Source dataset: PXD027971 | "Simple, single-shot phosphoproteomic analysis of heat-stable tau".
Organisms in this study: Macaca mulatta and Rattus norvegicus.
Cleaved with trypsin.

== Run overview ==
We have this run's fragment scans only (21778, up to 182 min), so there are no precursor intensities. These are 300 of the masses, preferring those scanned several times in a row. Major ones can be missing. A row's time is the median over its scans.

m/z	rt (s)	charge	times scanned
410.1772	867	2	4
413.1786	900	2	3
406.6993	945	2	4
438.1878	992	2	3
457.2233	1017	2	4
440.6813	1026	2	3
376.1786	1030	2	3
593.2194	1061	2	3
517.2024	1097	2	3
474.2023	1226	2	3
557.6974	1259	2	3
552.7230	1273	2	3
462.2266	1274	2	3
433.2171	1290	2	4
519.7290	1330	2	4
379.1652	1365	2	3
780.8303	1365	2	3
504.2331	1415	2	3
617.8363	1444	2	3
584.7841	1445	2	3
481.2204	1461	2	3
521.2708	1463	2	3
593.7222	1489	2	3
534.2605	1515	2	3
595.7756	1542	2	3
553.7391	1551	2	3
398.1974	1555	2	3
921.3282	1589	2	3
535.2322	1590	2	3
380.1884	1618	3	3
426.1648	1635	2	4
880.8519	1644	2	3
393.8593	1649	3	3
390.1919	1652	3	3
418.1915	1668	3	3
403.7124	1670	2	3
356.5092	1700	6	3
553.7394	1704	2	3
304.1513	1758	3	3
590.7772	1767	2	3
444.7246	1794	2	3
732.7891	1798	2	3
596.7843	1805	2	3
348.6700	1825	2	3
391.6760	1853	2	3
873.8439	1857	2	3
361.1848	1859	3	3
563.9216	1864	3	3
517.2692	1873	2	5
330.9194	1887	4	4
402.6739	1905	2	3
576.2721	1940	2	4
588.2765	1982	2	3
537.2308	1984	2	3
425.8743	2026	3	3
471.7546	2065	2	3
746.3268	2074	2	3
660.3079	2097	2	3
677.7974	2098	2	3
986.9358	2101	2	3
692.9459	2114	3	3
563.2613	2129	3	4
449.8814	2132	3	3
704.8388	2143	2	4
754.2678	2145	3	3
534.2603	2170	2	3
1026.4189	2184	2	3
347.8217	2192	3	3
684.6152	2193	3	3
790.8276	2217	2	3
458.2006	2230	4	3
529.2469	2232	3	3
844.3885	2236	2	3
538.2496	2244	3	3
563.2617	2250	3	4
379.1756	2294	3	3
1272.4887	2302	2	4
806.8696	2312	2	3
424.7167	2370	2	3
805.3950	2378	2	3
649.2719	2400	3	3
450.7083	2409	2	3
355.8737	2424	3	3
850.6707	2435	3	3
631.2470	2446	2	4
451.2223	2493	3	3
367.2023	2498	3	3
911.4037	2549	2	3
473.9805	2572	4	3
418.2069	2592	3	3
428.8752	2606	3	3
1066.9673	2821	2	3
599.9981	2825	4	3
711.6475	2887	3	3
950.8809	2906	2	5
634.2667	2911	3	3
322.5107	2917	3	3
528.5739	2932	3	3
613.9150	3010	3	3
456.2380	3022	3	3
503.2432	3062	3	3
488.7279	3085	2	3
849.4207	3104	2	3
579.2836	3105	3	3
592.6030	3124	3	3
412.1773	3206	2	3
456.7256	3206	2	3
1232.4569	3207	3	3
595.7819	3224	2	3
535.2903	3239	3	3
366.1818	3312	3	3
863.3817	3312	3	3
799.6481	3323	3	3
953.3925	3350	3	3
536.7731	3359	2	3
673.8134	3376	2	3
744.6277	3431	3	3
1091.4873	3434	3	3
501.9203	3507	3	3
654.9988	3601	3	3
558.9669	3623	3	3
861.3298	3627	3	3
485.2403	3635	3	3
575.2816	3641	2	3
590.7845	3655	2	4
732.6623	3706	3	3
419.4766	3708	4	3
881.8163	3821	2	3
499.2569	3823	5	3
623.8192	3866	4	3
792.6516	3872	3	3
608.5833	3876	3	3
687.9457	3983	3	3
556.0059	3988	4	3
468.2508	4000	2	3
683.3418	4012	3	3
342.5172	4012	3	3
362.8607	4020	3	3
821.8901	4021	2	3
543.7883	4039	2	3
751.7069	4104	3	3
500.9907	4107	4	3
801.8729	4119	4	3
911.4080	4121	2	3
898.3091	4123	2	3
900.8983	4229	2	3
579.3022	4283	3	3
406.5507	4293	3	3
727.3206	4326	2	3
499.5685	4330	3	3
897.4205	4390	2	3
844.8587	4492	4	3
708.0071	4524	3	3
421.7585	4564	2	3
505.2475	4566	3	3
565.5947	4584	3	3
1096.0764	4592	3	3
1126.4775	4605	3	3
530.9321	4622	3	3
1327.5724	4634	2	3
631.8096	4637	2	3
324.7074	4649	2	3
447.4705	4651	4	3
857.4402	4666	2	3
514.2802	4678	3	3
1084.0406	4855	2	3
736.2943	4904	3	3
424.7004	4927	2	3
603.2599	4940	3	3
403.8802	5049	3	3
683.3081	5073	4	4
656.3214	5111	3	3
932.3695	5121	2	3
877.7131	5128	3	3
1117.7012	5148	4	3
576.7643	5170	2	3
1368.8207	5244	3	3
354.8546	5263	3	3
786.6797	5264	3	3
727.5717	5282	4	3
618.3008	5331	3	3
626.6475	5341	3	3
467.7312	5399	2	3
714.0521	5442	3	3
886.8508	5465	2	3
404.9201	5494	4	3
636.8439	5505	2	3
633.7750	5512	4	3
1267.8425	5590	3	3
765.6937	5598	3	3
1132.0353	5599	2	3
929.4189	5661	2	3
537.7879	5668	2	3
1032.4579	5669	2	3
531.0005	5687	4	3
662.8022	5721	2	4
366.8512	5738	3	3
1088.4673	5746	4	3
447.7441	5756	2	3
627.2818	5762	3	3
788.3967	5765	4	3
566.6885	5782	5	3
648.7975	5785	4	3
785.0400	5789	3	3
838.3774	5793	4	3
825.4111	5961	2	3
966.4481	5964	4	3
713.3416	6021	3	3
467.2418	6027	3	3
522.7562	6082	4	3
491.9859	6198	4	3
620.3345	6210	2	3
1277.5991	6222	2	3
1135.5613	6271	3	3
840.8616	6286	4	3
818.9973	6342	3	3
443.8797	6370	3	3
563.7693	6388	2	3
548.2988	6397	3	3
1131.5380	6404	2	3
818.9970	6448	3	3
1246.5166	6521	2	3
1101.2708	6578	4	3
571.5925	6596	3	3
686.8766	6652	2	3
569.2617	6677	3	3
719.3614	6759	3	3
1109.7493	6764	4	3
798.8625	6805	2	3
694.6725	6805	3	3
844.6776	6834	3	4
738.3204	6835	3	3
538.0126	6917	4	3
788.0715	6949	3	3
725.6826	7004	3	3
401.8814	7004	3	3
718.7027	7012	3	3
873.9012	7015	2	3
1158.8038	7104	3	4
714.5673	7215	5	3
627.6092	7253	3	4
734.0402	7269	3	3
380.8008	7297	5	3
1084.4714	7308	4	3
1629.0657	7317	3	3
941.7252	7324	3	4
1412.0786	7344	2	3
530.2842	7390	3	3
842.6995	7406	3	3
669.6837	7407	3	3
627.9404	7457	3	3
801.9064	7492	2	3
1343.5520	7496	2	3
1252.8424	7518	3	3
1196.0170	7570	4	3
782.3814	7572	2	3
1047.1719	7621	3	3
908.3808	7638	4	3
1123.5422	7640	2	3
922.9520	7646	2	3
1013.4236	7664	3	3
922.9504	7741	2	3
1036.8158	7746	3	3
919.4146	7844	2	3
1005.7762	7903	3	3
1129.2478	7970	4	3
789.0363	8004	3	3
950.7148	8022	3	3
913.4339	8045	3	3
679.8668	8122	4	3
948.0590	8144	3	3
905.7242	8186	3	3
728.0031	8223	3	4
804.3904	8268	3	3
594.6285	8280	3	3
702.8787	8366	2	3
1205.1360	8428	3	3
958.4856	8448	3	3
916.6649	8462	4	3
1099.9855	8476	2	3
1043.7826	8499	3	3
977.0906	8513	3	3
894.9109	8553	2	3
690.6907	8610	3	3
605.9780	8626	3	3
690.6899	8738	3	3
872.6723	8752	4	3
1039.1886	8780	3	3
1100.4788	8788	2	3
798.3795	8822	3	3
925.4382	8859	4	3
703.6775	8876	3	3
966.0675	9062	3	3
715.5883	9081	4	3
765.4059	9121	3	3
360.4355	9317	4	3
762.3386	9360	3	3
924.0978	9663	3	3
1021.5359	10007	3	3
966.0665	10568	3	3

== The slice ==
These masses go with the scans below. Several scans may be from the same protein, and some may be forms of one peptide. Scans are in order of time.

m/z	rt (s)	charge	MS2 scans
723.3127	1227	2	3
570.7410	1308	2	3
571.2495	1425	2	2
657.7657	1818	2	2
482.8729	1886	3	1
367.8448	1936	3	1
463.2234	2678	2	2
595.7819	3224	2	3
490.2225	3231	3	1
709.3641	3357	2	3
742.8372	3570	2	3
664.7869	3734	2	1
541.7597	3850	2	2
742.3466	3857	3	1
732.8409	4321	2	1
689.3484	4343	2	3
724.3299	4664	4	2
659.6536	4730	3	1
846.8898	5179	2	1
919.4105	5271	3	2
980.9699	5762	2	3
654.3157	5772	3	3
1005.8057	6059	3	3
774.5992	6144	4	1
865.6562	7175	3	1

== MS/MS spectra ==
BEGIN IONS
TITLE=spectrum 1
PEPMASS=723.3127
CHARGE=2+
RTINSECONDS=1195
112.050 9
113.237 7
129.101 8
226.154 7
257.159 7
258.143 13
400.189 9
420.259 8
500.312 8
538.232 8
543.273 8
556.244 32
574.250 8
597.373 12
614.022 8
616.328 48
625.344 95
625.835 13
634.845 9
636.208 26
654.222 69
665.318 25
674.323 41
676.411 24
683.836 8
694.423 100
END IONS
Suggested sequence: S(ph)RSSSS(ph)PPPKQK - very low; SRSS(ph)SS(ph)PPPKQK - very low; SRS(ph)SSS(ph)PPPKQK - very low; SRSSS(ph)S(ph)PPPKQK - very low
Same sequence; the site is what is uncertain.
Source protein: Serine/arginine repetitive matrix 2 (SRRM2, A0A1D5RIX1)
Interpreted peaks, taking the likeliest candidate:
m/z 129.101: y(1)-H2O
m/z 226.154: internal PK
m/z 257.159: y(2)-H2O
m/z 258.143: y(2)-NH3
m/z 400.189: b(4)-H3PO4
m/z 420.259: internal PPPK
m/z 500.312: y(4)
m/z 597.373: y(5)
m/z 654.222: b(6)-H3PO4
m/z 674.323: parent-H3PO4²⁺
m/z 694.423: y(6)

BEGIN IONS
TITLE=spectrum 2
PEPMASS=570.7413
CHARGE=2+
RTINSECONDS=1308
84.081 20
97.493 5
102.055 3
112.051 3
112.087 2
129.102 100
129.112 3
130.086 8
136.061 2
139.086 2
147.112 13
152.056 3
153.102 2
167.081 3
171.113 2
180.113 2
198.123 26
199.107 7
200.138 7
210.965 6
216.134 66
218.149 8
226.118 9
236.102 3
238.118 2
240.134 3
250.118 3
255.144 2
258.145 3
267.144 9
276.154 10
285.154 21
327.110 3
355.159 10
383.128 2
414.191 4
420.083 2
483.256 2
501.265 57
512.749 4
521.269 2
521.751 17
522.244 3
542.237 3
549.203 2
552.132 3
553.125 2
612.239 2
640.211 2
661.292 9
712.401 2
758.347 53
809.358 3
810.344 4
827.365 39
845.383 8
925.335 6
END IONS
Suggested sequence: SKS(ph)PC(cam)PQEK - high
Source protein: Serine/arginine repetitive matrix 2 (SRRM2, A0A1D5RIX1)
Interpreted peaks:
m/z 84.081: immonium K-NH3
m/z 102.055: immonium E
m/z 129.102: y(1)-H2O
m/z 130.086: y(1)-NH3
m/z 147.112: y(1)
m/z 198.123: b(2)-H2O
m/z 199.107: b(2)-NH3
m/z 216.134: b(2)
m/z 226.118: internal PQ
m/z 258.145: y(2)-H2O
m/z 276.154: y(2)
m/z 285.154: b(3)-H3PO4
m/z 355.159: internal PQE
m/z 383.128: b(3)
m/z 414.191: y(7)-H3PO4²⁺
m/z 483.256: y(4)-H2O
m/z 501.265: y(4)
m/z 521.751: parent-H3PO4²⁺
m/z 542.237: b(5)-H3PO4
m/z 612.239: internal PC(cam)PQE
m/z 640.211: b(5)
m/z 661.292: y(5)
m/z 758.347: y(6)
m/z 827.365: y(7)-H3PO4
m/z 925.335: y(7)

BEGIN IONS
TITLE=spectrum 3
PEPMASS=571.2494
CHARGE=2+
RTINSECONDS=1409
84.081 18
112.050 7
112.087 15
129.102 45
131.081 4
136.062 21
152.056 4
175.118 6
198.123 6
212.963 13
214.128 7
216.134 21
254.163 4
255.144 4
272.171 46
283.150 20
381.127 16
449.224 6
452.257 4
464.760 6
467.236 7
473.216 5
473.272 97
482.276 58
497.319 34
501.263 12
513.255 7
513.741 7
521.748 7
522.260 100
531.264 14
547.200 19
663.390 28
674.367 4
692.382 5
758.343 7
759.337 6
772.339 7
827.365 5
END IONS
Suggested sequence: GRS(ph)PS(ph)PKPR - high
Source protein: Serine/arginine repetitive matrix 2 (SRRM2, A0A1D5RIX1)
Interpreted peaks:
m/z 84.081: immonium K-NH3
m/z 112.087: immonium R-NH3
m/z 175.118: y(1)
m/z 214.128: b(2)
m/z 254.163: y(2)-H2O
m/z 255.144: y(2)-NH3
m/z 272.171: y(2)
m/z 283.150: b(3)-H3PO4
m/z 381.127: b(3)
m/z 497.319: y(4)
m/z 522.260: parent-H3PO4²⁺
m/z 547.200: b(5)-H3PO4
m/z 663.390: y(6)-H3PO4
m/z 772.339: b(7)-H3PO4

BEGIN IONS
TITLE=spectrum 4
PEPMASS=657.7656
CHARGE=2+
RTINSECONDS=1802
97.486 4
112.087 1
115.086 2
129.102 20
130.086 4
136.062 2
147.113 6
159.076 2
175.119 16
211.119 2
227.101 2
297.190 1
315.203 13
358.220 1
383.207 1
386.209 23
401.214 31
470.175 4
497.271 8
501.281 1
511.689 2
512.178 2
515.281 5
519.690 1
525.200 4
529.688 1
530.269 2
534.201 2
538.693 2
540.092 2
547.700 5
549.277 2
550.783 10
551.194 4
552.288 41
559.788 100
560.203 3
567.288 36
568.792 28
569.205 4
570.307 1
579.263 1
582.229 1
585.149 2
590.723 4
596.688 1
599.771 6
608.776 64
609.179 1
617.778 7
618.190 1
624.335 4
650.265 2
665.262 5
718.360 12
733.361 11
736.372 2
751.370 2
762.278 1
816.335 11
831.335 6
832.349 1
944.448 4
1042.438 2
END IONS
Suggested sequence: SAARPS(ph)PS(ph)PER - high
Source protein: Serine/arginine repetitive matrix 2 (SRRM2, A0A1D5RIX1)
Interpreted peaks:
m/z 112.087: immonium R-NH3
m/z 159.076: b(2)
m/z 175.119: y(1)
m/z 227.101: internal PE
m/z 358.220: a(4)
m/z 383.207: y(3)-H2O
m/z 386.209: b(4)
m/z 401.214: y(3)
m/z 534.201: y(8)-H2O²⁺
m/z 551.194: y(4)-NH3
m/z 552.288: b(6)-H3PO4
m/z 567.288: y(5)-H3PO4
m/z 608.776: parent-H3PO4²⁺
m/z 650.265: b(6)
m/z 665.262: y(5)
m/z 816.335: b(8)-H3PO4
m/z 831.335: y(7)-H3PO4
m/z 1042.438: b(10)-H3PO4

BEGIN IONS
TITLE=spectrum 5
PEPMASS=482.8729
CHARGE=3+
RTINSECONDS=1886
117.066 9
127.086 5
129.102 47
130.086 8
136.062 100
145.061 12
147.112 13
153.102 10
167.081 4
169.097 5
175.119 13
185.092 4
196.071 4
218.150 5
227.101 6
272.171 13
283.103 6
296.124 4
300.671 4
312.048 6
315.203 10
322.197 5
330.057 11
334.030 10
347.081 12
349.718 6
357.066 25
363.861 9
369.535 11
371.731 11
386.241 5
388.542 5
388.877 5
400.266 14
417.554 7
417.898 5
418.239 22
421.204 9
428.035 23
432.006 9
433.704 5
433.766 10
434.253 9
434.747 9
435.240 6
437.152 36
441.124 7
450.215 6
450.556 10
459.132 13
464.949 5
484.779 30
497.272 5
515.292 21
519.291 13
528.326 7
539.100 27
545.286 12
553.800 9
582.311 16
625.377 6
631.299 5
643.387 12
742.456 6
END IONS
Suggested sequence: SGS(ph)S(ph)PEVKDKPR - fairly high
Source protein: Serine/arginine repetitive matrix 2 (SRRM2, A0A1D5RIX1)
Interpreted peaks:
m/z 117.066: a(2)
m/z 145.061: b(2)
m/z 175.119: y(1)
m/z 272.171: y(2)
m/z 322.197: y(5)²⁺
m/z 371.731: y(6)²⁺
m/z 400.266: y(3)
m/z 450.215: parent-H3PO4³⁺
m/z 484.779: y(8)²⁺
m/z 515.292: y(4)
m/z 519.291: y(9)-H3PO4²⁺
m/z 625.377: y(5)-H2O
m/z 631.299: y(11)-H3PO4²⁺
m/z 643.387: y(5)
m/z 742.456: y(6)

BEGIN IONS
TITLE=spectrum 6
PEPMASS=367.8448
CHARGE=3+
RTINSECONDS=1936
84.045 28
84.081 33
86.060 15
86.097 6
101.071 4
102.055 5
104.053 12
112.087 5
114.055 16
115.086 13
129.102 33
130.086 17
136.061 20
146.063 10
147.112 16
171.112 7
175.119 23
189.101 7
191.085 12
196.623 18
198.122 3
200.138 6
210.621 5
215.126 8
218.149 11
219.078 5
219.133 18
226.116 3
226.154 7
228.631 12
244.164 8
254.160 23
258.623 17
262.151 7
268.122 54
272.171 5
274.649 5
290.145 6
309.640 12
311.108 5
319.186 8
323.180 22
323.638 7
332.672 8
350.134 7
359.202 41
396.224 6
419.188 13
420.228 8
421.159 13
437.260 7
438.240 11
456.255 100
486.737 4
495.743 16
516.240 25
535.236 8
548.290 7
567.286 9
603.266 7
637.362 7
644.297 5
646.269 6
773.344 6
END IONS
Suggested sequence: PRS(ph)PQPPSR - medium; RPS(ph)PQPSPR - very low
More than one peptide fits the precursor and some of the fragments.
Interpreted peaks, taking the likeliest candidate:
m/z 84.045: immonium Q-NH3
m/z 101.071: immonium Q
m/z 112.087: immonium R-NH3
m/z 175.119: y(1)
m/z 210.621: b(4)-H3PO4²⁺
m/z 228.631: y(4)²⁺
m/z 254.160: b(2)
m/z 262.151: y(2)
m/z 274.649: b(5)-H3PO4²⁺
m/z 323.180: b(3)-H3PO4
m/z 323.638: b(5)²⁺
m/z 332.672: y(6)-NH3²⁺
m/z 359.202: y(3)
m/z 421.159: b(3)
m/z 438.240: y(4)-H2O
m/z 456.255: y(4)
m/z 548.290: b(5)-H3PO4
m/z 567.286: y(5)-NH3
m/z 646.269: b(5)

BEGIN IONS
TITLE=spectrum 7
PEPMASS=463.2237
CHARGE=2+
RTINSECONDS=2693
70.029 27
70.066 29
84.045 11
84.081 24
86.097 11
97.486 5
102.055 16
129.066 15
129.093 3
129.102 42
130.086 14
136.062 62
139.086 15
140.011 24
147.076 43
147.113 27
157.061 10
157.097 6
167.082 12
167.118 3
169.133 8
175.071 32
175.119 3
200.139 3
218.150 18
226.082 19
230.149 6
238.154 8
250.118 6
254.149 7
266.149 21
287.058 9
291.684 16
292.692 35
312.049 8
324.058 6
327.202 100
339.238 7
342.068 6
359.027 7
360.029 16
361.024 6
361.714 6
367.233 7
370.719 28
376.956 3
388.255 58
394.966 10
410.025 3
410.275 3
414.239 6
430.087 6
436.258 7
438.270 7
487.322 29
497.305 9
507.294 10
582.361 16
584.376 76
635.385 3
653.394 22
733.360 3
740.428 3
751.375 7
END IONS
Suggested sequence: SSS(ph)PVGLAK - high
Source protein: Eukaryotic translation initiation factor 4E nuclear import factor 1 (EIF4ENIF1, F6QCK1)
Interpreted peaks:
m/z 70.066: immonium P
m/z 84.081: immonium K-NH3
m/z 86.097: immonium L/I
m/z 129.102: y(1)-H2O
m/z 130.086: y(1)-NH3
m/z 147.076: a(2)
m/z 147.113: y(1)
m/z 157.061: b(2)-H2O
m/z 157.097: internal VG
m/z 175.071: b(2)
m/z 200.139: y(2)-H2O
m/z 218.150: y(2)
m/z 254.149: internal PVG
m/z 292.692: y(6)²⁺
m/z 324.058: b(3)-H2O
m/z 327.202: y(7)-H3PO4²⁺
m/z 342.068: b(3)
m/z 367.233: internal PVGL
m/z 370.719: y(8)-H3PO4²⁺
m/z 388.255: y(4)
m/z 438.270: internal PVGLA
m/z 487.322: y(5)
m/z 584.376: y(6)
m/z 653.394: y(7)-H3PO4
m/z 733.360: y(7)-H2O
m/z 740.428: y(8)-H3PO4
m/z 751.375: y(7)

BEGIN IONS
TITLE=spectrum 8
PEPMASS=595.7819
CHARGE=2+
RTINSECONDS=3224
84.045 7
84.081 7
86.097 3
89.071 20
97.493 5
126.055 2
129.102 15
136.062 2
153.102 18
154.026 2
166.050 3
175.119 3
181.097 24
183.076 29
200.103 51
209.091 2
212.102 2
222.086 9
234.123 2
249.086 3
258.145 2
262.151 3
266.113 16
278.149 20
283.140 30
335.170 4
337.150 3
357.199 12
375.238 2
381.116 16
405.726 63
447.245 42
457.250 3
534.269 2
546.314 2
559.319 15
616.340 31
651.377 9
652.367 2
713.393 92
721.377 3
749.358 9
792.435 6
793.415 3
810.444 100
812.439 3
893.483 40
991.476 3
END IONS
Suggested sequence: AQT(ph)PPGPSLSR - high
Source protein: Serine/arginine repetitive matrix 2 (SRRM2, A0A1D5RIX1)
Interpreted peaks:
m/z 84.045: immonium Q-NH3
m/z 86.097: immonium L/I
m/z 175.119: y(1)
m/z 183.076: b(2)-NH3
m/z 200.103: b(2)
m/z 262.151: y(2)
m/z 283.140: b(3)-H3PO4
m/z 357.199: y(7)²⁺
m/z 375.238: y(3)
m/z 381.116: b(3)
m/z 405.726: y(8)²⁺
m/z 447.245: y(9)-H3PO4²⁺
m/z 534.269: b(6)-H3PO4
m/z 559.319: y(5)
m/z 616.340: y(6)
m/z 713.393: y(7)
m/z 792.435: y(8)-H2O
m/z 793.415: y(8)-NH3
m/z 810.444: y(8)
m/z 893.483: y(9)-H3PO4

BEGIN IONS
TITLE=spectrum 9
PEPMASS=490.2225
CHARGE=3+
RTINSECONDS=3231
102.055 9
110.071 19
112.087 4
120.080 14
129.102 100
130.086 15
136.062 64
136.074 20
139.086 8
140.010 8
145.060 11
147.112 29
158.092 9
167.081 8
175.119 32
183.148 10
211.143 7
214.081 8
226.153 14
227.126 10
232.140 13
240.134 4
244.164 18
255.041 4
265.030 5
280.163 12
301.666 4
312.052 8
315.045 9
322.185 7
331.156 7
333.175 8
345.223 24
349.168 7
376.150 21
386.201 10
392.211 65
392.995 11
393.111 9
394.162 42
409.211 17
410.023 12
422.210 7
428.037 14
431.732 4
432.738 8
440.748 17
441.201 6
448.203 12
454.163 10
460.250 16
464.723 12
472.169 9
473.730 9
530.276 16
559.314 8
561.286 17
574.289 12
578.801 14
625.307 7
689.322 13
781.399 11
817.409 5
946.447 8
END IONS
Suggested sequence: SGS(ph)PLEKDNDGLR as its M+1 isotope - fairly high; S(ph)GSPLEKDNDGLR as its M+1 isotope - very low
Same sequence; the site is what is uncertain.
Source protein: Eukaryotic translation initiation factor 4E nuclear import factor 1 (EIF4ENIF1, F6QCK1)
Interpreted peaks, taking the likeliest candidate:
m/z 102.055: immonium E
m/z 112.087: immonium R-NH3
m/z 145.060: b(2)
m/z 158.092: y(1)-NH3
m/z 175.119: y(1)
m/z 214.081: b(3)-H3PO4
m/z 345.223: y(3)
m/z 386.201: y(10)³⁺
m/z 409.211: y(7)²⁺
m/z 460.250: y(4)
m/z 464.723: y(8)-H2O²⁺
m/z 473.730: y(8)²⁺
m/z 530.276: y(9)²⁺
m/z 574.289: y(5)
m/z 578.801: y(10)²⁺
m/z 689.322: y(6)
m/z 817.409: y(7)
m/z 946.447: y(8)

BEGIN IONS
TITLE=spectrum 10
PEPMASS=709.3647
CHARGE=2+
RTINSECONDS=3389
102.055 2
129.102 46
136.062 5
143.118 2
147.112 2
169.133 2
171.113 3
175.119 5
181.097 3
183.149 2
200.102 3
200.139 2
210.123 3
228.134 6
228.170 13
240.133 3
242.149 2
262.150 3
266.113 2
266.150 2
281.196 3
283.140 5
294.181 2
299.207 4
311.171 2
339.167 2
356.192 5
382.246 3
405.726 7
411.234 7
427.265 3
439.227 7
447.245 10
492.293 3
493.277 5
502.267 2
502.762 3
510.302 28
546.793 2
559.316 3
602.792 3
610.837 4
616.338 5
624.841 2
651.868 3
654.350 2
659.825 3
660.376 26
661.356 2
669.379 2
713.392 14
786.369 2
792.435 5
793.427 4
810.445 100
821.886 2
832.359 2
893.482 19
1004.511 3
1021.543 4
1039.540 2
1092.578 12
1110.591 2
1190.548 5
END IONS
Against scan 8, the neutral mass is about 227.17 Da heavier. Recurring here: scan 8's y(1), y(2), y(5), y(6), y(7), y(8) and y(8)²⁺. Shifted by that mass: scan 8's b(2) to 427.265 (b(4) here).
Suggested sequence: VKAQT(ph)PPGPSLSR - high
Source protein: Serine/arginine repetitive matrix 2 (SRRM2, A0A1D5RIX1)
Interpreted peaks:
m/z 175.119: y(1)
m/z 200.102: internal AQ
m/z 200.139: internal KA
m/z 228.170: b(2)
m/z 262.150: y(2)
m/z 281.196: b(3)-H2O
m/z 299.207: b(3)
m/z 339.167: internal PGPS
m/z 405.726: y(8)²⁺
m/z 427.265: b(4)
m/z 447.245: y(9)-H3PO4²⁺
m/z 510.302: b(5)-H3PO4
m/z 546.793: y(11)-H3PO4²⁺
m/z 559.316: y(5)
m/z 610.837: y(12)-H3PO4²⁺
m/z 616.338: y(6)
m/z 659.825: y(12)²⁺
m/z 660.376: parent-H3PO4²⁺
m/z 713.392: y(7)
m/z 792.435: y(8)-H2O
m/z 810.445: y(8)
m/z 893.482: y(9)-H3PO4
m/z 1021.543: y(10)-H3PO4
m/z 1092.578: y(11)-H3PO4
m/z 1190.548: y(11)

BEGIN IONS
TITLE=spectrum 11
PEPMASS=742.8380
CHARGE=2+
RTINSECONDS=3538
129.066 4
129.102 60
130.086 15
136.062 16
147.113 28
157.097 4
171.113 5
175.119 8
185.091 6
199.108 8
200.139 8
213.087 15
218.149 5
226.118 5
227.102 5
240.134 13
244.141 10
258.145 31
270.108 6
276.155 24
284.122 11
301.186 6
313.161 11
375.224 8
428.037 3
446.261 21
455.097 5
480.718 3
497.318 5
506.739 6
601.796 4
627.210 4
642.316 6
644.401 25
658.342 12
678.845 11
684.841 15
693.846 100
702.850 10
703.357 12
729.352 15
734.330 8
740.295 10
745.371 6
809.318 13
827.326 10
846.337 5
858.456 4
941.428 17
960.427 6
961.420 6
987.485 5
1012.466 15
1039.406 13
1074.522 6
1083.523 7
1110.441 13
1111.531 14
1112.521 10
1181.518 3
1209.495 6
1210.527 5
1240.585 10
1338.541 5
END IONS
Suggested sequence: RSS(ph)SELSPDAVEK - fairly high; RS(ph)SSELSPDAVEK - very low
Same sequence; the site is what is uncertain.
Source protein: Serine/arginine repetitive matrix 2 (SRRM2, A0A1D5RIX1)
Interpreted peaks, taking the likeliest candidate:
m/z 129.102: y(1)-H2O
m/z 130.086: y(1)-NH3
m/z 147.113: y(1)
m/z 157.097: internal SP-CO
m/z 171.113: internal AV
m/z 185.091: internal SP
m/z 213.087: internal PD
m/z 244.141: b(2)
m/z 258.145: y(2)-H2O
m/z 276.155: y(2)
m/z 284.122: internal PDA
m/z 313.161: b(3)-H3PO4
m/z 375.224: y(3)
m/z 446.261: y(4)
m/z 506.739: b(10)-H3PO4²⁺
m/z 627.210: b(5)
m/z 642.316: b(6)-H3PO4
m/z 658.342: y(6)
m/z 693.846: parent-H3PO4²⁺
m/z 729.352: b(7)-H3PO4
m/z 734.330: parent-NH3²⁺
m/z 740.295: b(6)
m/z 745.371: y(7)
m/z 809.318: b(7)-H2O
m/z 827.326: b(7)
m/z 858.456: y(8)
m/z 941.428: b(9)-H3PO4
m/z 987.485: y(9)
m/z 1012.466: b(10)-H3PO4
m/z 1039.406: b(9)
m/z 1074.522: y(10)
m/z 1110.441: b(10)
m/z 1111.531: b(11)-H3PO4
m/z 1181.518: a(11)
m/z 1209.495: b(11)
m/z 1240.585: b(12)-H3PO4
m/z 1338.541: b(12)

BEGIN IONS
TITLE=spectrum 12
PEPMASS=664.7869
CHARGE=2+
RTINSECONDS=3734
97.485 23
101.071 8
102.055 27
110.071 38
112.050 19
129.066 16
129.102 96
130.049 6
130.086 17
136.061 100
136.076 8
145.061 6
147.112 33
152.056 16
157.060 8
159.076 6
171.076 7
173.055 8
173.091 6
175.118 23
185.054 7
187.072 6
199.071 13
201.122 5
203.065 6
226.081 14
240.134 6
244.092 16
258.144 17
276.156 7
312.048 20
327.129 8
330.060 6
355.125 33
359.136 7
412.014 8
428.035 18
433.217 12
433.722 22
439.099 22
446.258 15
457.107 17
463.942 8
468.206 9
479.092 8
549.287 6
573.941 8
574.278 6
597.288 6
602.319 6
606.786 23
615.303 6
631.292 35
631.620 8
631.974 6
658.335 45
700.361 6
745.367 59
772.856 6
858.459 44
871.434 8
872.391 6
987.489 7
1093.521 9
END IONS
Suggested sequence: SS(ph)SELSPDAVEK - low; S(ph)SSELSPDAVEK - low
Same sequence; the site is what is uncertain.
Source protein: Serine/arginine repetitive matrix 2 (SRRM2, A0A1D5RIX1)
Interpreted peaks, taking the likeliest candidate:
m/z 102.055: immonium E
m/z 129.102: y(1)-H2O
m/z 130.086: y(1)-NH3
m/z 147.112: y(1)
m/z 157.060: b(2)-H3PO4
m/z 244.092: b(3)-H3PO4
m/z 258.144: y(2)-H2O
m/z 276.156: y(2)
m/z 446.258: y(4)
m/z 658.335: y(6)
m/z 745.367: y(7)
m/z 858.459: y(8)
m/z 987.489: y(9)

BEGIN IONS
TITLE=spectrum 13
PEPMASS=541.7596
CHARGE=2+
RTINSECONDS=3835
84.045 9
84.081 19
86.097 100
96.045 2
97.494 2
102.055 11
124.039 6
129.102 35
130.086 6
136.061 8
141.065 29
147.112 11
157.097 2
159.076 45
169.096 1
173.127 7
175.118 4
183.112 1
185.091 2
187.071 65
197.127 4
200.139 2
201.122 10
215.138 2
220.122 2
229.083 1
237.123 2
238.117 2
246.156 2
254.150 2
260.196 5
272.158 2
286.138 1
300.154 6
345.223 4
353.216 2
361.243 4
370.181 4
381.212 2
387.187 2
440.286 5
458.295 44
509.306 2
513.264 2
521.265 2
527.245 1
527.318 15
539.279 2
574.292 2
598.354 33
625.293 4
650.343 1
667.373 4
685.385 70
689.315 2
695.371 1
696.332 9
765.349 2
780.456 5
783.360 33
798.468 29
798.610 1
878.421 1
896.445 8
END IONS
Suggested sequence: GELSAS(ph)PTLK - high
Source protein: Serine/arginine repetitive matrix 2 (SRRM2, A0A1D5RIX1)
Interpreted peaks:
m/z 84.045: immonium E-H2O
m/z 84.081: immonium K-NH3
m/z 86.097: immonium L/I
m/z 102.055: immonium E
m/z 129.102: y(1)-H2O
m/z 130.086: y(1)-NH3
m/z 147.112: y(1)
m/z 159.076: a(2)
m/z 173.127: internal LS-CO
m/z 183.112: internal LS-H2O
m/z 187.071: b(2)
m/z 197.127: internal TL-H2O
m/z 201.122: internal LS
m/z 215.138: internal TL
m/z 260.196: y(2)
m/z 272.158: a(3)
m/z 300.154: b(3)
m/z 361.243: y(3)
m/z 387.187: b(4)
m/z 440.286: y(4)-H2O
m/z 458.295: y(4)
m/z 527.245: b(6)-H3PO4
m/z 527.318: y(5)-H3PO4
m/z 598.354: y(6)-H3PO4
m/z 625.293: y(5)
m/z 685.385: y(7)-H3PO4
m/z 696.332: y(6)
m/z 765.349: y(7)-H2O
m/z 783.360: y(7)
m/z 798.468: y(8)-H3PO4
m/z 896.445: y(8)

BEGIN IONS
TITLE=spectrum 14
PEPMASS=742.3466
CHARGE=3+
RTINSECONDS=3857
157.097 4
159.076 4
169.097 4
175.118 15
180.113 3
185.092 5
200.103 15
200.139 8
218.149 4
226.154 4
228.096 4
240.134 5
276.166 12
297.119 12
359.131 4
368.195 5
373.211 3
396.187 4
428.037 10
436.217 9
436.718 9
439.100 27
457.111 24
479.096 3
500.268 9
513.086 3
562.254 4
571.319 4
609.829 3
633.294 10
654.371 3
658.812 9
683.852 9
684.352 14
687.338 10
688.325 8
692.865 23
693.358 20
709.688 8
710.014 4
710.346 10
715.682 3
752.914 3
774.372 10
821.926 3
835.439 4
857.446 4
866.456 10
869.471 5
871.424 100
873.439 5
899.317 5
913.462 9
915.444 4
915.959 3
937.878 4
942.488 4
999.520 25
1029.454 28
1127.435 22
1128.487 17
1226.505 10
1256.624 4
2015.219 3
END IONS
Suggested sequence: S(ph)RSGSSQELDVKPSASPQER - very low; SRSGS(ph)SQELDVKPSASPQER - very low; SRSGSS(ph)QELDVKPSASPQER - very low; SRS(ph)GSSQELDVKPSASPQER - very low
Same sequence; the site is what is uncertain.
Source protein: Serine/arginine repetitive matrix 2 (SRRM2, A0A1D5RIX1)
Interpreted peaks, taking the likeliest candidate:
m/z 157.097: internal PS-CO
m/z 159.076: internal SA
m/z 175.118: y(1)
m/z 185.092: internal PS
m/z 226.154: internal KP
m/z 436.217: y(8)²⁺
m/z 436.718: y(8)²⁺ 13C
m/z 500.268: y(9)²⁺
m/z 687.338: y(6)
m/z 709.688: parent-H3PO4³⁺
m/z 774.372: y(7)
m/z 871.424: y(8)
m/z 899.317: b(8)
m/z 999.520: y(9)
m/z 1029.454: b(10)-H3PO4
m/z 1127.435: b(10)
m/z 1226.505: b(11)
m/z 1256.624: b(12)-H3PO4

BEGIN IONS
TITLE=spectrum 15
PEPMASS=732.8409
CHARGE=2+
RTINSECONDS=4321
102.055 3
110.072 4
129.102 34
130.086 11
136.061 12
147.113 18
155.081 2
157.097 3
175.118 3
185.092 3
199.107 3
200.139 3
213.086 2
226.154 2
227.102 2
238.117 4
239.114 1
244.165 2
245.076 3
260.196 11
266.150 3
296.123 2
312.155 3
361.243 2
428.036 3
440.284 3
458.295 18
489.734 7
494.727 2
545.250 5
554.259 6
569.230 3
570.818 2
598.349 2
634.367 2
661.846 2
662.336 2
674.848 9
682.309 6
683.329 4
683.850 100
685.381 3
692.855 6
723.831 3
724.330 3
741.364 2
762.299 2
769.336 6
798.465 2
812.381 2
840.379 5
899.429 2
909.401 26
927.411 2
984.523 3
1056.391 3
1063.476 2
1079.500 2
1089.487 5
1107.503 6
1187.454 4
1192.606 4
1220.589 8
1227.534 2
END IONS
Against scan 13, this peptide measures about 382.16 Da heavier. Recurring here: that scan's y(1), y(2), y(3) and y(4). Moved by the same mass: scan 13's b(2) to 569.230 (b(5) here), b(3) to 682.309 (b(6) here), b(4) to 769.336 (b(7) here).
Suggested sequence: (pyro)-QDRGELSAS(ph)PTLK - high
Source protein: Serine/arginine repetitive matrix 2 (SRRM2, A0A1D5RIX1)
Interpreted peaks:
m/z 102.055: immonium E
m/z 129.102: y(1)-H2O
m/z 130.086: y(1)-NH3
m/z 147.113: y(1)
m/z 199.107: internal PT
m/z 260.196: y(2)
m/z 361.243: y(3)
m/z 440.284: y(4)-H2O
m/z 458.295: y(4)
m/z 554.259: b(11)-H3PO4²⁺
m/z 569.230: b(5)
m/z 570.818: y(11)-H3PO4²⁺
m/z 598.349: y(6)-H3PO4
m/z 682.309: b(6)
m/z 683.850: parent-H3PO4²⁺
m/z 685.381: y(7)-H3PO4
m/z 723.831: parent-H2O²⁺
m/z 724.330: parent-NH3²⁺
m/z 769.336: b(7)
m/z 798.465: y(8)-H3PO4
m/z 812.381: a(8)
m/z 840.379: b(8)
m/z 909.401: b(9)-H3PO4
m/z 984.523: y(10)-H3PO4
m/z 1107.503: b(11)-H3PO4
m/z 1187.454: b(11)-H2O
m/z 1220.589: b(12)-H3PO4

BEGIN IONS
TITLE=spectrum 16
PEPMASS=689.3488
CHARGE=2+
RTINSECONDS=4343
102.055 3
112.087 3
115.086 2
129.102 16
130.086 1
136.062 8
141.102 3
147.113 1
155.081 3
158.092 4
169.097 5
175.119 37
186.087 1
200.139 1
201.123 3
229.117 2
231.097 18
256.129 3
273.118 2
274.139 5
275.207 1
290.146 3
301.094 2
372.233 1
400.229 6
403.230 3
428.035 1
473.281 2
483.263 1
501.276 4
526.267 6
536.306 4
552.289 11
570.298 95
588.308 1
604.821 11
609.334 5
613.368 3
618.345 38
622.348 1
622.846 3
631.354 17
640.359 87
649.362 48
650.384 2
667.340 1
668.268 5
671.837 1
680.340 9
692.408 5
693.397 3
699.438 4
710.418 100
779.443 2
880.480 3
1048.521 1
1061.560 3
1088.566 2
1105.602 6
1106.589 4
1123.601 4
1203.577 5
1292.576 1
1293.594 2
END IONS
Suggested sequence: VSGRTS(ph)PPLLDR - high
Source protein: Serine/arginine repetitive matrix 2 (SRRM2, A0A1D5RIX1)
Interpreted peaks:
m/z 112.087: immonium R-NH3
m/z 158.092: y(1)-NH3
m/z 169.097: b(2)-H2O
m/z 175.119: y(1)
m/z 201.123: internal LD-CO
m/z 229.117: internal LD
m/z 273.118: y(2)-NH3
m/z 290.146: y(2)
m/z 372.233: a(4)
m/z 400.229: b(4)
m/z 403.230: y(3)
m/z 473.281: a(5)
m/z 483.263: b(5)-H2O
m/z 501.276: b(5)
m/z 536.306: internal PPLLD
m/z 570.298: b(6)-H3PO4
m/z 613.368: y(5)
m/z 640.359: parent-H3PO4²⁺
m/z 680.340: parent-H2O²⁺
m/z 692.408: y(6)-H2O
m/z 693.397: y(6)-NH3
m/z 710.418: y(6)
m/z 779.443: y(7)-H3PO4
m/z 880.480: y(8)-H3PO4
m/z 1105.602: b(11)-H3PO4
m/z 1203.577: b(11)

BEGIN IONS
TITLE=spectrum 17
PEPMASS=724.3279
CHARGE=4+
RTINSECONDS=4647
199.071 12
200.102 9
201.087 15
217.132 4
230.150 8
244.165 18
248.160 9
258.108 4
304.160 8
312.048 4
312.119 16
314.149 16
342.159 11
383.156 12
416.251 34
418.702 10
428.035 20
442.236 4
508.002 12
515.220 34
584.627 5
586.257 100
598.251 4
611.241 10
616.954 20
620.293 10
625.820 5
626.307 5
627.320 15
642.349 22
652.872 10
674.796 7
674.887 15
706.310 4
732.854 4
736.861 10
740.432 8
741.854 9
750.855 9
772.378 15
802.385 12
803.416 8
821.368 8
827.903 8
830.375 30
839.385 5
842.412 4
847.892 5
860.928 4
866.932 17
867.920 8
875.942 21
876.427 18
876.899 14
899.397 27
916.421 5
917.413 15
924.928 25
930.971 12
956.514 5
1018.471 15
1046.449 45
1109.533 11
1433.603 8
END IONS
Suggested sequence: RGEGDAPFSEPGTTNTQRPSS(ph)PEPATK - low; RGEGDAPFSEPGTTNTQRPS(ph)SPEPATK - very low; RGEGDAPFSEPGT(ph)TNTQRPSSPEPATK - very low; RGEGDAPFSEPGTT(ph)NTQRPSSPEPATK - very low
Same sequence; the site is what is uncertain.
Source protein: Serine/arginine repetitive matrix 2 (SRRM2, A0A1D5RIX1)
Interpreted peaks, taking the likeliest candidate:
m/z 230.150: y(2)-H2O
m/z 248.160: y(2)
m/z 342.159: b(7)²⁺
m/z 416.251: y(4)
m/z 515.220: b(5)
m/z 586.257: b(6)
m/z 616.954: y(17)³⁺
m/z 642.349: y(6)
m/z 802.385: a(8)
m/z 830.375: b(8)
m/z 839.385: y(15)-NH3²⁺
m/z 847.892: y(15)²⁺
m/z 875.942: y(17)-H3PO4²⁺
m/z 899.397: b(9)-H2O
m/z 916.421: y(17)-NH3²⁺
m/z 917.413: b(9)
m/z 924.928: y(17)²⁺
m/z 1046.449: b(10)

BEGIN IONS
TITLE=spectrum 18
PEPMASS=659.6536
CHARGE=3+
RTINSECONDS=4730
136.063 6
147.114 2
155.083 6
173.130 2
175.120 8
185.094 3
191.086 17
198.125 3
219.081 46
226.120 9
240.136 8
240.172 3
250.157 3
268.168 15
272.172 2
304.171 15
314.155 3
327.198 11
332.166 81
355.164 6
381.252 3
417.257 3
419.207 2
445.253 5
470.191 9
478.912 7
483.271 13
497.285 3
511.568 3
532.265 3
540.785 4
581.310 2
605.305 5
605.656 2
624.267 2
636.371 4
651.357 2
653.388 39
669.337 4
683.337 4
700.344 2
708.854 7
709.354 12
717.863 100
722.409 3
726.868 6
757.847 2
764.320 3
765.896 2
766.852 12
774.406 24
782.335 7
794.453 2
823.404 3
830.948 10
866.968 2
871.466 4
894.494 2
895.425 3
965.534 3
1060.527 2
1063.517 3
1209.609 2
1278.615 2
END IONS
Suggested sequence: M(ox)ALLPQEDATAS(ph)PPRQR - fairly high
Source protein: Serine/arginine repetitive matrix 2 (SRRM2, A0A1D5RIX1)
Interpreted peaks:
m/z 155.083: b(2)-CH4SO
m/z 175.120: y(1)
m/z 191.086: a(2)
m/z 198.125: internal PQ-CO
m/z 219.081: b(2)
m/z 226.120: internal PQ
m/z 268.168: b(3)-CH4SO
m/z 304.171: a(3)
m/z 314.155: b(3)-H2O
m/z 327.198: y(5)²⁺
m/z 332.166: b(3)
m/z 355.164: internal PQE
m/z 381.252: b(4)-CH4SO
m/z 417.257: a(4)
m/z 445.253: b(4)
m/z 470.191: internal PQED
m/z 483.271: y(9)-H3PO4²⁺
m/z 532.265: y(9)²⁺
m/z 540.785: y(10)-H3PO4²⁺
m/z 605.305: y(11)-H3PO4²⁺
m/z 653.388: y(5)
m/z 669.337: y(12)-H3PO4²⁺
m/z 717.863: y(13)-H3PO4²⁺
m/z 722.409: y(6)-H3PO4
m/z 757.847: y(13)-H2O²⁺
m/z 766.852: y(13)²⁺
m/z 774.406: y(14)-H3PO4²⁺
m/z 823.404: y(14)²⁺
m/z 830.948: y(15)-H3PO4²⁺
m/z 894.494: y(8)-H3PO4
m/z 965.534: y(9)-H3PO4
m/z 1063.517: y(9)
m/z 1209.609: y(11)-H3PO4

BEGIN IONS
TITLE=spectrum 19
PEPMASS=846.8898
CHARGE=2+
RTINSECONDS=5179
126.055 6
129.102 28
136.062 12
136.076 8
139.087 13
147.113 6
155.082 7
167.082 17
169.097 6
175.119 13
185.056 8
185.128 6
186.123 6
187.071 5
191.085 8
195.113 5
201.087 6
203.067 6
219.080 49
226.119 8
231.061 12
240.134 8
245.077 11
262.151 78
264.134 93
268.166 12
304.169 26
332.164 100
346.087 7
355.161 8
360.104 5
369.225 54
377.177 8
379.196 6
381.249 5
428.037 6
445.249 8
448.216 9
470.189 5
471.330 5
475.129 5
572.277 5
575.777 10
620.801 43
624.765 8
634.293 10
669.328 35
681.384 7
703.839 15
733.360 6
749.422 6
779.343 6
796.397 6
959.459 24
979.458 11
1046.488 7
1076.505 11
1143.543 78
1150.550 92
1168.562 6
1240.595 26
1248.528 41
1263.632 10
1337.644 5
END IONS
Compared with scan 18, this peptide measures about 284.17 Da lighter. Shared peaks include that scan's b(2), b(3), b(4) and y(1). Moved by the same mass, divided by the ion's charge: that scan's y(5) to 369.225 (y(3) here), y(9) to 779.343 (y(7) here), y(13)²⁺ to 624.765 (y(11)²⁺ here).
Suggested sequence: M(ox)ALLPQEDATAS(ph)PPR - fairly high; M(ox)ALLPQEDAT(ph)ASPPR - very low
Same sequence; the site is what is uncertain.
Source protein: Serine/arginine repetitive matrix 2 (SRRM2, A0A1D5RIX1)
Interpreted peaks, taking the likeliest candidate:
m/z 155.082: b(2)-CH4SO
m/z 175.119: y(1)
m/z 191.085: a(2)
m/z 219.080: b(2)
m/z 268.166: b(3)-CH4SO
m/z 304.169: a(3)
m/z 332.164: b(3)
m/z 355.161: internal PQE
m/z 369.225: y(3)
m/z 381.249: b(4)-CH4SO
m/z 445.249: b(4)
m/z 470.189: internal PQED
m/z 575.777: y(11)-H3PO4²⁺
m/z 624.765: y(11)²⁺
m/z 779.343: y(7)
m/z 796.397: y(8)-H3PO4
m/z 1150.550: y(11)-H3PO4
m/z 1248.528: y(11)
m/z 1263.632: y(12)-H3PO4

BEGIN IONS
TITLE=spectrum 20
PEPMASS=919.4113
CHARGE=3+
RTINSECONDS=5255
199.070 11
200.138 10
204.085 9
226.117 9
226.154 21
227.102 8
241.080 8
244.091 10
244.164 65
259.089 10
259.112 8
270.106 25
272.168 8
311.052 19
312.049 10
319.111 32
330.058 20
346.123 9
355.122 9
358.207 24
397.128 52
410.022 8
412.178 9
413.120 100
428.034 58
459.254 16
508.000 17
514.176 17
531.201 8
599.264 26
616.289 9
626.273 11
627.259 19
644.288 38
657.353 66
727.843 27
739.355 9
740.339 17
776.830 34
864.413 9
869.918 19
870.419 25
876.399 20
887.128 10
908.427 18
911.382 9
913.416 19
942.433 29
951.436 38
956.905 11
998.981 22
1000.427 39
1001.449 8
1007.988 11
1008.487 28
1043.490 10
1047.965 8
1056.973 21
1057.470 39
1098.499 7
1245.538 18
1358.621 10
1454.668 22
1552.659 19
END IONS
Suggested sequence: ASEENLLSSSSVPSADRDSS(ph)PTTNPK - medium; ASEENLLSSSSVPSADRDS(ph)SPTTNPK - very low
Same sequence; the site is what is uncertain.
Source protein: Eukaryotic translation initiation factor 4E nuclear import factor 1 (EIF4ENIF1, F6QCK1)
Interpreted peaks, taking the likeliest candidate:
m/z 226.154: y(2)-H2O
m/z 241.080: internal EE-H2O
m/z 244.091: internal EN
m/z 244.164: y(2)
m/z 259.089: internal EE
m/z 270.106: b(3)-H2O
m/z 346.123: internal SEE
m/z 358.207: y(3)
m/z 459.254: y(4)
m/z 514.176: b(5)-NH3
m/z 531.201: b(5)
m/z 616.289: a(6)
m/z 626.273: b(6)-H2O
m/z 627.259: b(6)-NH3
m/z 644.288: b(6)
m/z 657.353: y(6)
m/z 727.843: y(14)-H3PO4²⁺
m/z 739.355: b(7)-H2O
m/z 740.339: b(7)-NH3
m/z 776.830: y(14)²⁺
m/z 864.413: y(17)-H3PO4²⁺
m/z 911.382: y(8)
m/z 913.416: parent-H2O³⁺
m/z 951.436: y(19)-H3PO4²⁺
m/z 956.905: y(18)²⁺
m/z 1000.427: y(19)²⁺
m/z 1001.449: b(10)-NH3
m/z 1007.988: y(20)-H3PO4²⁺
m/z 1047.965: y(20)-H2O²⁺
m/z 1056.973: y(20)²⁺
m/z 1057.470: y(20)²⁺ 13C
m/z 1454.668: y(14)-H3PO4
m/z 1552.659: y(14)

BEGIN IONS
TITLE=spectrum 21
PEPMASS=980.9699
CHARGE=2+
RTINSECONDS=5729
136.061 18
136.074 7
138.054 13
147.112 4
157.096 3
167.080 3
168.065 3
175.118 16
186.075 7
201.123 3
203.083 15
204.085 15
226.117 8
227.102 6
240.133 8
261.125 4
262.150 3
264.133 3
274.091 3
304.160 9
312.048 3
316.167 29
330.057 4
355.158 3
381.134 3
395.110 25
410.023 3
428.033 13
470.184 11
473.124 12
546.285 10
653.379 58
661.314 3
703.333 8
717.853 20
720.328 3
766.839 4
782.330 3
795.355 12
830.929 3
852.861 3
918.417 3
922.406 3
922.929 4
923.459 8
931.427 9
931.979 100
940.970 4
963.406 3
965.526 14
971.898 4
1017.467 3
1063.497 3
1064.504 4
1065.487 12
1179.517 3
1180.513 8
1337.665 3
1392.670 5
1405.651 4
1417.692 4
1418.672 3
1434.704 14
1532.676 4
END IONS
Against scan 18, the neutral mass is about 16.01 Da lighter. Shared peaks include scan 18's y(1), y(5), y(9) and y(13)²⁺.
Suggested sequence: MALLPQEDATAS(ph)PPRQR - fairly high
Source protein: Serine/arginine repetitive matrix 2 (SRRM2, A0A1D5RIX1)
Interpreted peaks:
m/z 175.118: y(1)
m/z 203.083: b(2)
m/z 226.117: internal PQ
m/z 316.167: b(3)
m/z 355.158: internal PQE
m/z 470.184: internal PQED
m/z 653.379: y(5)
m/z 717.853: y(13)-H3PO4²⁺
m/z 766.839: y(13)²⁺
m/z 830.929: y(15)-H3PO4²⁺
m/z 931.979: parent-H3PO4²⁺
m/z 965.526: y(9)-H3PO4
m/z 1063.497: y(9)
m/z 1434.704: y(13)-H3PO4
m/z 1532.676: y(13)

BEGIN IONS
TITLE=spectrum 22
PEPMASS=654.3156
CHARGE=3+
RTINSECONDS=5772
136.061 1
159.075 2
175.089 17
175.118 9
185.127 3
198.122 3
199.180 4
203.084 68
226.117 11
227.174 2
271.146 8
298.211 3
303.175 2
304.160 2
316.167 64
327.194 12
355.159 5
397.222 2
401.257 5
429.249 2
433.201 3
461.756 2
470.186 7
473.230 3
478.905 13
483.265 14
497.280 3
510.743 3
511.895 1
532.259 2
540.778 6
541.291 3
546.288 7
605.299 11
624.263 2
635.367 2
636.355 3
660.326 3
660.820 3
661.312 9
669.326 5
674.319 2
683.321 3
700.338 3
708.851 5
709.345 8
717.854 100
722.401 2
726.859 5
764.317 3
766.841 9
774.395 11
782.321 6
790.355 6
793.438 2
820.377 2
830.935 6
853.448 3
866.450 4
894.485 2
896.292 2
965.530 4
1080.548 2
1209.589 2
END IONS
Same neutral mass as scan 21, at another charge. The peaks in common include that scan's b(2), b(3), y(1) and y(13)²⁺.
Suggested sequence: MALLPQEDATAS(ph)PPRQR - high
Source protein: Serine/arginine repetitive matrix 2 (SRRM2, A0A1D5RIX1)
Interpreted peaks:
m/z 175.089: a(2)
m/z 175.118: y(1)
m/z 185.127: internal AL
m/z 198.122: internal PQ-CO
m/z 199.180: internal LL-CO
m/z 203.084: b(2)
m/z 226.117: internal PQ
m/z 227.174: internal LL
m/z 298.211: internal ALL
m/z 303.175: y(2)
m/z 316.167: b(3)
m/z 327.194: y(5)²⁺
m/z 355.159: internal PQE
m/z 397.222: y(7)-H3PO4²⁺
m/z 401.257: a(4)
m/z 429.249: b(4)
m/z 470.186: internal PQED
m/z 483.265: y(9)-H3PO4²⁺
m/z 540.778: y(10)-H3PO4²⁺
m/z 605.299: y(11)-H3PO4²⁺
m/z 636.355: b(6)-H2O
m/z 669.326: y(12)-H3PO4²⁺
m/z 717.854: y(13)-H3PO4²⁺
m/z 722.401: y(6)-H3PO4
m/z 766.841: y(13)²⁺
m/z 774.395: y(14)-H3PO4²⁺
m/z 793.438: y(7)-H3PO4
m/z 820.377: y(6)
m/z 830.935: y(15)-H3PO4²⁺
m/z 866.450: y(16)-H3PO4²⁺
m/z 894.485: y(8)-H3PO4
m/z 965.530: y(9)-H3PO4
m/z 1080.548: y(10)-H3PO4
m/z 1209.589: y(11)-H3PO4

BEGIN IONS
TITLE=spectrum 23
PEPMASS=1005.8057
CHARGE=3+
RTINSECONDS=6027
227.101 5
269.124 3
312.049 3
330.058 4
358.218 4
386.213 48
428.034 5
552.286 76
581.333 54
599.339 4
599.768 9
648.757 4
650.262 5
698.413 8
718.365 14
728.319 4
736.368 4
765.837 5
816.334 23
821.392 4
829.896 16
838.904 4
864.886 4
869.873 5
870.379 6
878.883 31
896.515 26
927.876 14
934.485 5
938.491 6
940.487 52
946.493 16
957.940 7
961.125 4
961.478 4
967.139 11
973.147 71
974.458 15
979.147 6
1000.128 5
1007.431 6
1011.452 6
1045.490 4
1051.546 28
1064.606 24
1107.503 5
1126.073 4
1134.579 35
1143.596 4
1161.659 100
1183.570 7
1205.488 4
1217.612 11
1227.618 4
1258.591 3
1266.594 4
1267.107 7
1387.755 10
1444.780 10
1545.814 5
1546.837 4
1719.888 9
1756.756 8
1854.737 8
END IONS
Suggested sequence: SAARPS(ph)PS(ph)PERSSTGPEPPAPTPLLAER - fairly high
Source protein: Serine/arginine repetitive matrix 2 (SRRM2, A0A1D5RIX1)
Interpreted peaks:
m/z 227.101: internal PE
m/z 358.218: a(4)
m/z 386.213: b(4)
m/z 552.286: b(6)-H3PO4
m/z 581.333: y(11)²⁺
m/z 599.768: b(11)-H3PO4²⁺
m/z 648.757: b(11)²⁺
m/z 650.262: b(6)
m/z 698.413: y(6)
m/z 765.837: b(15)-H3PO4²⁺
m/z 816.334: b(8)-H3PO4
m/z 878.883: b(17)-H3PO4²⁺
m/z 896.515: y(8)
m/z 927.876: b(17)²⁺
m/z 938.491: y(18)²⁺
m/z 973.147: parent-H3PO4³⁺
m/z 1000.128: parent-NH3³⁺
m/z 1011.452: b(20)-H3PO4²⁺
m/z 1051.546: y(20)²⁺
m/z 1064.606: y(10)
m/z 1134.579: y(22)-H3PO4²⁺
m/z 1161.659: y(11)
m/z 1183.570: y(22)²⁺
m/z 1266.594: y(24)-H3PO4²⁺
m/z 1267.107: y(24)-H3PO4²⁺ 13C
m/z 1387.755: y(13)
m/z 1444.780: y(14)
m/z 1545.814: y(15)
m/z 1719.888: y(17)
m/z 1756.756: b(17)-H3PO4
m/z 1854.737: b(17)

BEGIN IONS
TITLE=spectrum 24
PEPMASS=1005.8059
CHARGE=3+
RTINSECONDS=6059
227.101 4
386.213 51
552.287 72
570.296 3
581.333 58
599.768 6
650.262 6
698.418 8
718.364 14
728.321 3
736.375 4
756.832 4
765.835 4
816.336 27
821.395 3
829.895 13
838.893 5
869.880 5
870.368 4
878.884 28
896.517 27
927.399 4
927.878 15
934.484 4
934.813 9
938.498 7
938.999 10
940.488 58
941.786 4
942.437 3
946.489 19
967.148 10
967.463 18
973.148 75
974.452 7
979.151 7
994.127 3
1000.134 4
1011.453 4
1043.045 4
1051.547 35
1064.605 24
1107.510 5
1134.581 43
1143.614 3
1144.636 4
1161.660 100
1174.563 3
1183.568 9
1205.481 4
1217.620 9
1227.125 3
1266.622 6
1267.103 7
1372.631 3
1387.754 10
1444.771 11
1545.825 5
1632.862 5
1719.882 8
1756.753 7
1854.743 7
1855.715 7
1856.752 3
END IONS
Same precursor as scan 23. Recurring here: that scan's y(11)²⁺, y(13), y(14), y(15), y(17), y(18)²⁺, y(20)²⁺ and y(22)²⁺.
Suggested sequence: SAARPS(ph)PS(ph)PERSSTGPEPPAPTPLLAER - fairly high
Source protein: Serine/arginine repetitive matrix 2 (SRRM2, A0A1D5RIX1)
Interpreted peaks:
m/z 227.101: internal PE
m/z 386.213: b(4)
m/z 552.287: b(6)-H3PO4
m/z 581.333: y(11)²⁺
m/z 599.768: b(11)-H3PO4²⁺
m/z 650.262: b(6)
m/z 698.418: y(6)
m/z 765.835: b(15)-H3PO4²⁺
m/z 816.336: b(8)-H3PO4
m/z 878.884: b(17)-H3PO4²⁺
m/z 896.517: y(8)
m/z 927.399: b(18)-H3PO4²⁺
m/z 927.878: b(17)²⁺
m/z 938.498: y(18)²⁺
m/z 938.999: y(18)²⁺ 13C
m/z 973.148: parent-H3PO4³⁺
m/z 1000.134: parent-NH3³⁺
m/z 1011.453: b(20)-H3PO4²⁺
m/z 1051.547: y(20)²⁺
m/z 1064.605: y(10)
m/z 1134.581: y(22)-H3PO4²⁺
m/z 1144.636: y(11)-NH3
m/z 1161.660: y(11)
m/z 1174.563: y(22)-H2O²⁺
m/z 1183.568: y(22)²⁺
m/z 1387.754: y(13)
m/z 1444.771: y(14)
m/z 1545.825: y(15)
m/z 1632.862: y(16)
m/z 1719.882: y(17)
m/z 1756.753: b(17)-H3PO4
m/z 1854.743: b(17)

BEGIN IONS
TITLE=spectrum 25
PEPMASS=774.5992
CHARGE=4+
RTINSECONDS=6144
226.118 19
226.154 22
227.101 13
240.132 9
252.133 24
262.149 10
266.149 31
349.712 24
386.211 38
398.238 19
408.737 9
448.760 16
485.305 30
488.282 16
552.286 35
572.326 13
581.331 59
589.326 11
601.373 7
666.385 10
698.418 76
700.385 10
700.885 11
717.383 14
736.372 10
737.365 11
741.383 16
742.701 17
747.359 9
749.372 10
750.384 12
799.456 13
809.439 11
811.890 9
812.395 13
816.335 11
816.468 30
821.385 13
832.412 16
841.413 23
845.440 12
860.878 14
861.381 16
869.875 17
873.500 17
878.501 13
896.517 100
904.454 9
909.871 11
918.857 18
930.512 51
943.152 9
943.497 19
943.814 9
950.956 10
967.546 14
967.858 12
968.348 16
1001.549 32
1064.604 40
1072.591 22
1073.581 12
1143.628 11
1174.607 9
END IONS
Suggested sequence: SAARPS(ph)PSPERS(ph)S(ph)TGPEPPAPTPLLAER - very low; SAARPS(ph)PS(ph)PERSS(ph)TGPEPPAPTPLLAER - very low; SAARPS(ph)PSPERSS(ph)T(ph)GPEPPAPTPLLAER - very low; SAARPS(ph)PSPERS(ph)ST(ph)GPEPPAPTPLLAER - very low
Same sequence; the site is what is uncertain.
Source protein: Serine/arginine repetitive matrix 2 (SRRM2, A0A1D5RIX1), if the peptide is right
Interpreted peaks, taking the likeliest candidate:
m/z 227.101: internal PE
m/z 266.149: internal PPA
m/z 349.712: y(6)²⁺
m/z 386.211: b(4)
m/z 448.760: y(8)²⁺
m/z 488.282: y(4)
m/z 552.286: b(6)-H3PO4
m/z 572.326: y(11)-H2O²⁺
m/z 581.331: y(11)²⁺
m/z 601.373: y(5)
m/z 698.418: y(6)
m/z 736.372: b(8)-H3PO4
m/z 799.456: y(7)
m/z 816.335: b(8)-H2O
m/z 878.501: y(8)-H2O
m/z 896.517: y(8)
m/z 918.857: b(17)-H3PO4²⁺
m/z 967.546: y(9)
m/z 967.858: b(17)²⁺
m/z 1064.604: y(10)

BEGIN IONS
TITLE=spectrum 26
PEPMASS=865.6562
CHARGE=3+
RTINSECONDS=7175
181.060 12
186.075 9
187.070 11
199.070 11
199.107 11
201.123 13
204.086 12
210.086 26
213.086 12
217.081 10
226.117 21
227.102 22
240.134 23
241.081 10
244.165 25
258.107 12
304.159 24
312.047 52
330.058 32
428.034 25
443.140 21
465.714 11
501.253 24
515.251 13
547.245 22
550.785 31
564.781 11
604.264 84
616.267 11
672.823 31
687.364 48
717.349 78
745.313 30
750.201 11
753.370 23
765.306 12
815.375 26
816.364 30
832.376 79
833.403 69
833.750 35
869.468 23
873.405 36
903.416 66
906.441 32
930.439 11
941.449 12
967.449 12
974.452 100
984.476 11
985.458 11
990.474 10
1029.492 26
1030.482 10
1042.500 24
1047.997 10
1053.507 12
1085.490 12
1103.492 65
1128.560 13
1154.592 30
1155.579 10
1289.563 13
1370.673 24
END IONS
Suggested sequence: S(ph)AS(ph)PDDDLGSSNWEAADLGNEER - low; SAS(ph)PDDDLGS(ph)SNWEAADLGNEER - very low; SAS(ph)PDDDLGSS(ph)NWEAADLGNEER - very low
Same sequence; the site is what is uncertain.
Source protein: Small acidic protein (C14H11orf58, F6W3H8), if the peptide is right
Interpreted peaks, taking the likeliest candidate:
m/z 258.107: internal AAD
m/z 304.159: y(2)
m/z 443.140: internal PDDD
m/z 547.245: y(4)
m/z 604.264: y(5)
m/z 717.349: y(6)
m/z 750.201: b(7)-H3PO4
m/z 832.376: y(7)
m/z 903.416: y(8)
m/z 974.452: y(9)
m/z 1085.490: y(10)-H2O
m/z 1103.492: y(10)
m/z 1289.563: y(11)

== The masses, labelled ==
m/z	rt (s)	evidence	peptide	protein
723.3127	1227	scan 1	S(ph)RSSSS(ph)PPPKQK (site uncertain)	SRRM2
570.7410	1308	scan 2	SKS(ph)PC(cam)PQEK	SRRM2
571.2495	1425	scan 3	GRS(ph)PS(ph)PKPR	SRRM2
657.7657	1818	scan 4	SAARPS(ph)PS(ph)PER	SRRM2
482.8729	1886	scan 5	SGS(ph)S(ph)PEVKDKPR	SRRM2
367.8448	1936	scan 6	PRS(ph)PQPPSR (uncertain)	-
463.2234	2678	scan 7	SSS(ph)PVGLAK	EIF4ENIF1
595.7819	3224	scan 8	AQT(ph)PPGPSLSR	SRRM2
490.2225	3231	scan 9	SGS(ph)PLEKDNDGLR as its M+1 isotope (site uncertain)	EIF4ENIF1
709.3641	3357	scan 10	VKAQT(ph)PPGPSLSR	SRRM2
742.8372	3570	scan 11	RSS(ph)SELSPDAVEK (site uncertain)	SRRM2
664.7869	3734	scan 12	SS(ph)SELSPDAVEK (site uncertain)	SRRM2
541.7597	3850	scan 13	GELSAS(ph)PTLK	SRRM2
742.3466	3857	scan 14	S(ph)RSGSSQELDVKPSASPQER (site uncertain)	SRRM2
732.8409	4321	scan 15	(pyro)-QDRGELSAS(ph)PTLK	SRRM2
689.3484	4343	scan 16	VSGRTS(ph)PPLLDR	SRRM2
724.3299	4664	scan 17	RGEGDAPFSEPGTTNTQRPSS(ph)PEPATK (site uncertain)	SRRM2
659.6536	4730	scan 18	M(ox)ALLPQEDATAS(ph)PPRQR	SRRM2
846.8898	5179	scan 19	M(ox)ALLPQEDATAS(ph)PPR (site uncertain)	SRRM2
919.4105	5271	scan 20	ASEENLLSSSSVPSADRDSS(ph)PTTNPK (site uncertain)	EIF4ENIF1
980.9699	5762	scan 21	MALLPQEDATAS(ph)PPRQR	SRRM2
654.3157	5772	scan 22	MALLPQEDATAS(ph)PPRQR	SRRM2
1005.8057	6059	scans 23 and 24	SAARPS(ph)PS(ph)PERSSTGPEPPAPTPLLAER	SRRM2
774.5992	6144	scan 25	SAARPS(ph)PSPERS(ph)S(ph)TGPEPPAPTPLLAER (only a guess)	SRRM2, if the peptide is right
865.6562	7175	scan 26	S(ph)AS(ph)PDDDLGSSNWEAADLGNEER (only a guess)	C14H11orf58, if the peptide is right

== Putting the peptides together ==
- Scans 1, 2, 3, 4, 5, 8, 10, 11, 12, 13, 14, 15, 16, 17, 18, 19, 21, 22, 23 and 24: 17 peptides of Serine/arginine repetitive matrix 2 (SRRM2, A0A1D5RIX1). These scans cover residues 303-329, 346-373, 815-826, 999-1020, 1116-1128, 1168-1184, 1381-1393, 1537-1556, 1598-1609, 1760-1768 and 2393-2404 of its 2752 residues. Scan 25 may belong here too.
- Scans 7, 9 and 20: 3 peptides of Eukaryotic translation initiation factor 4E nuclear import factor 1 (EIF4ENIF1, F6QCK1). These scans cover residues 296-308, 869-894 and 1085-1093 of its 1121 residues.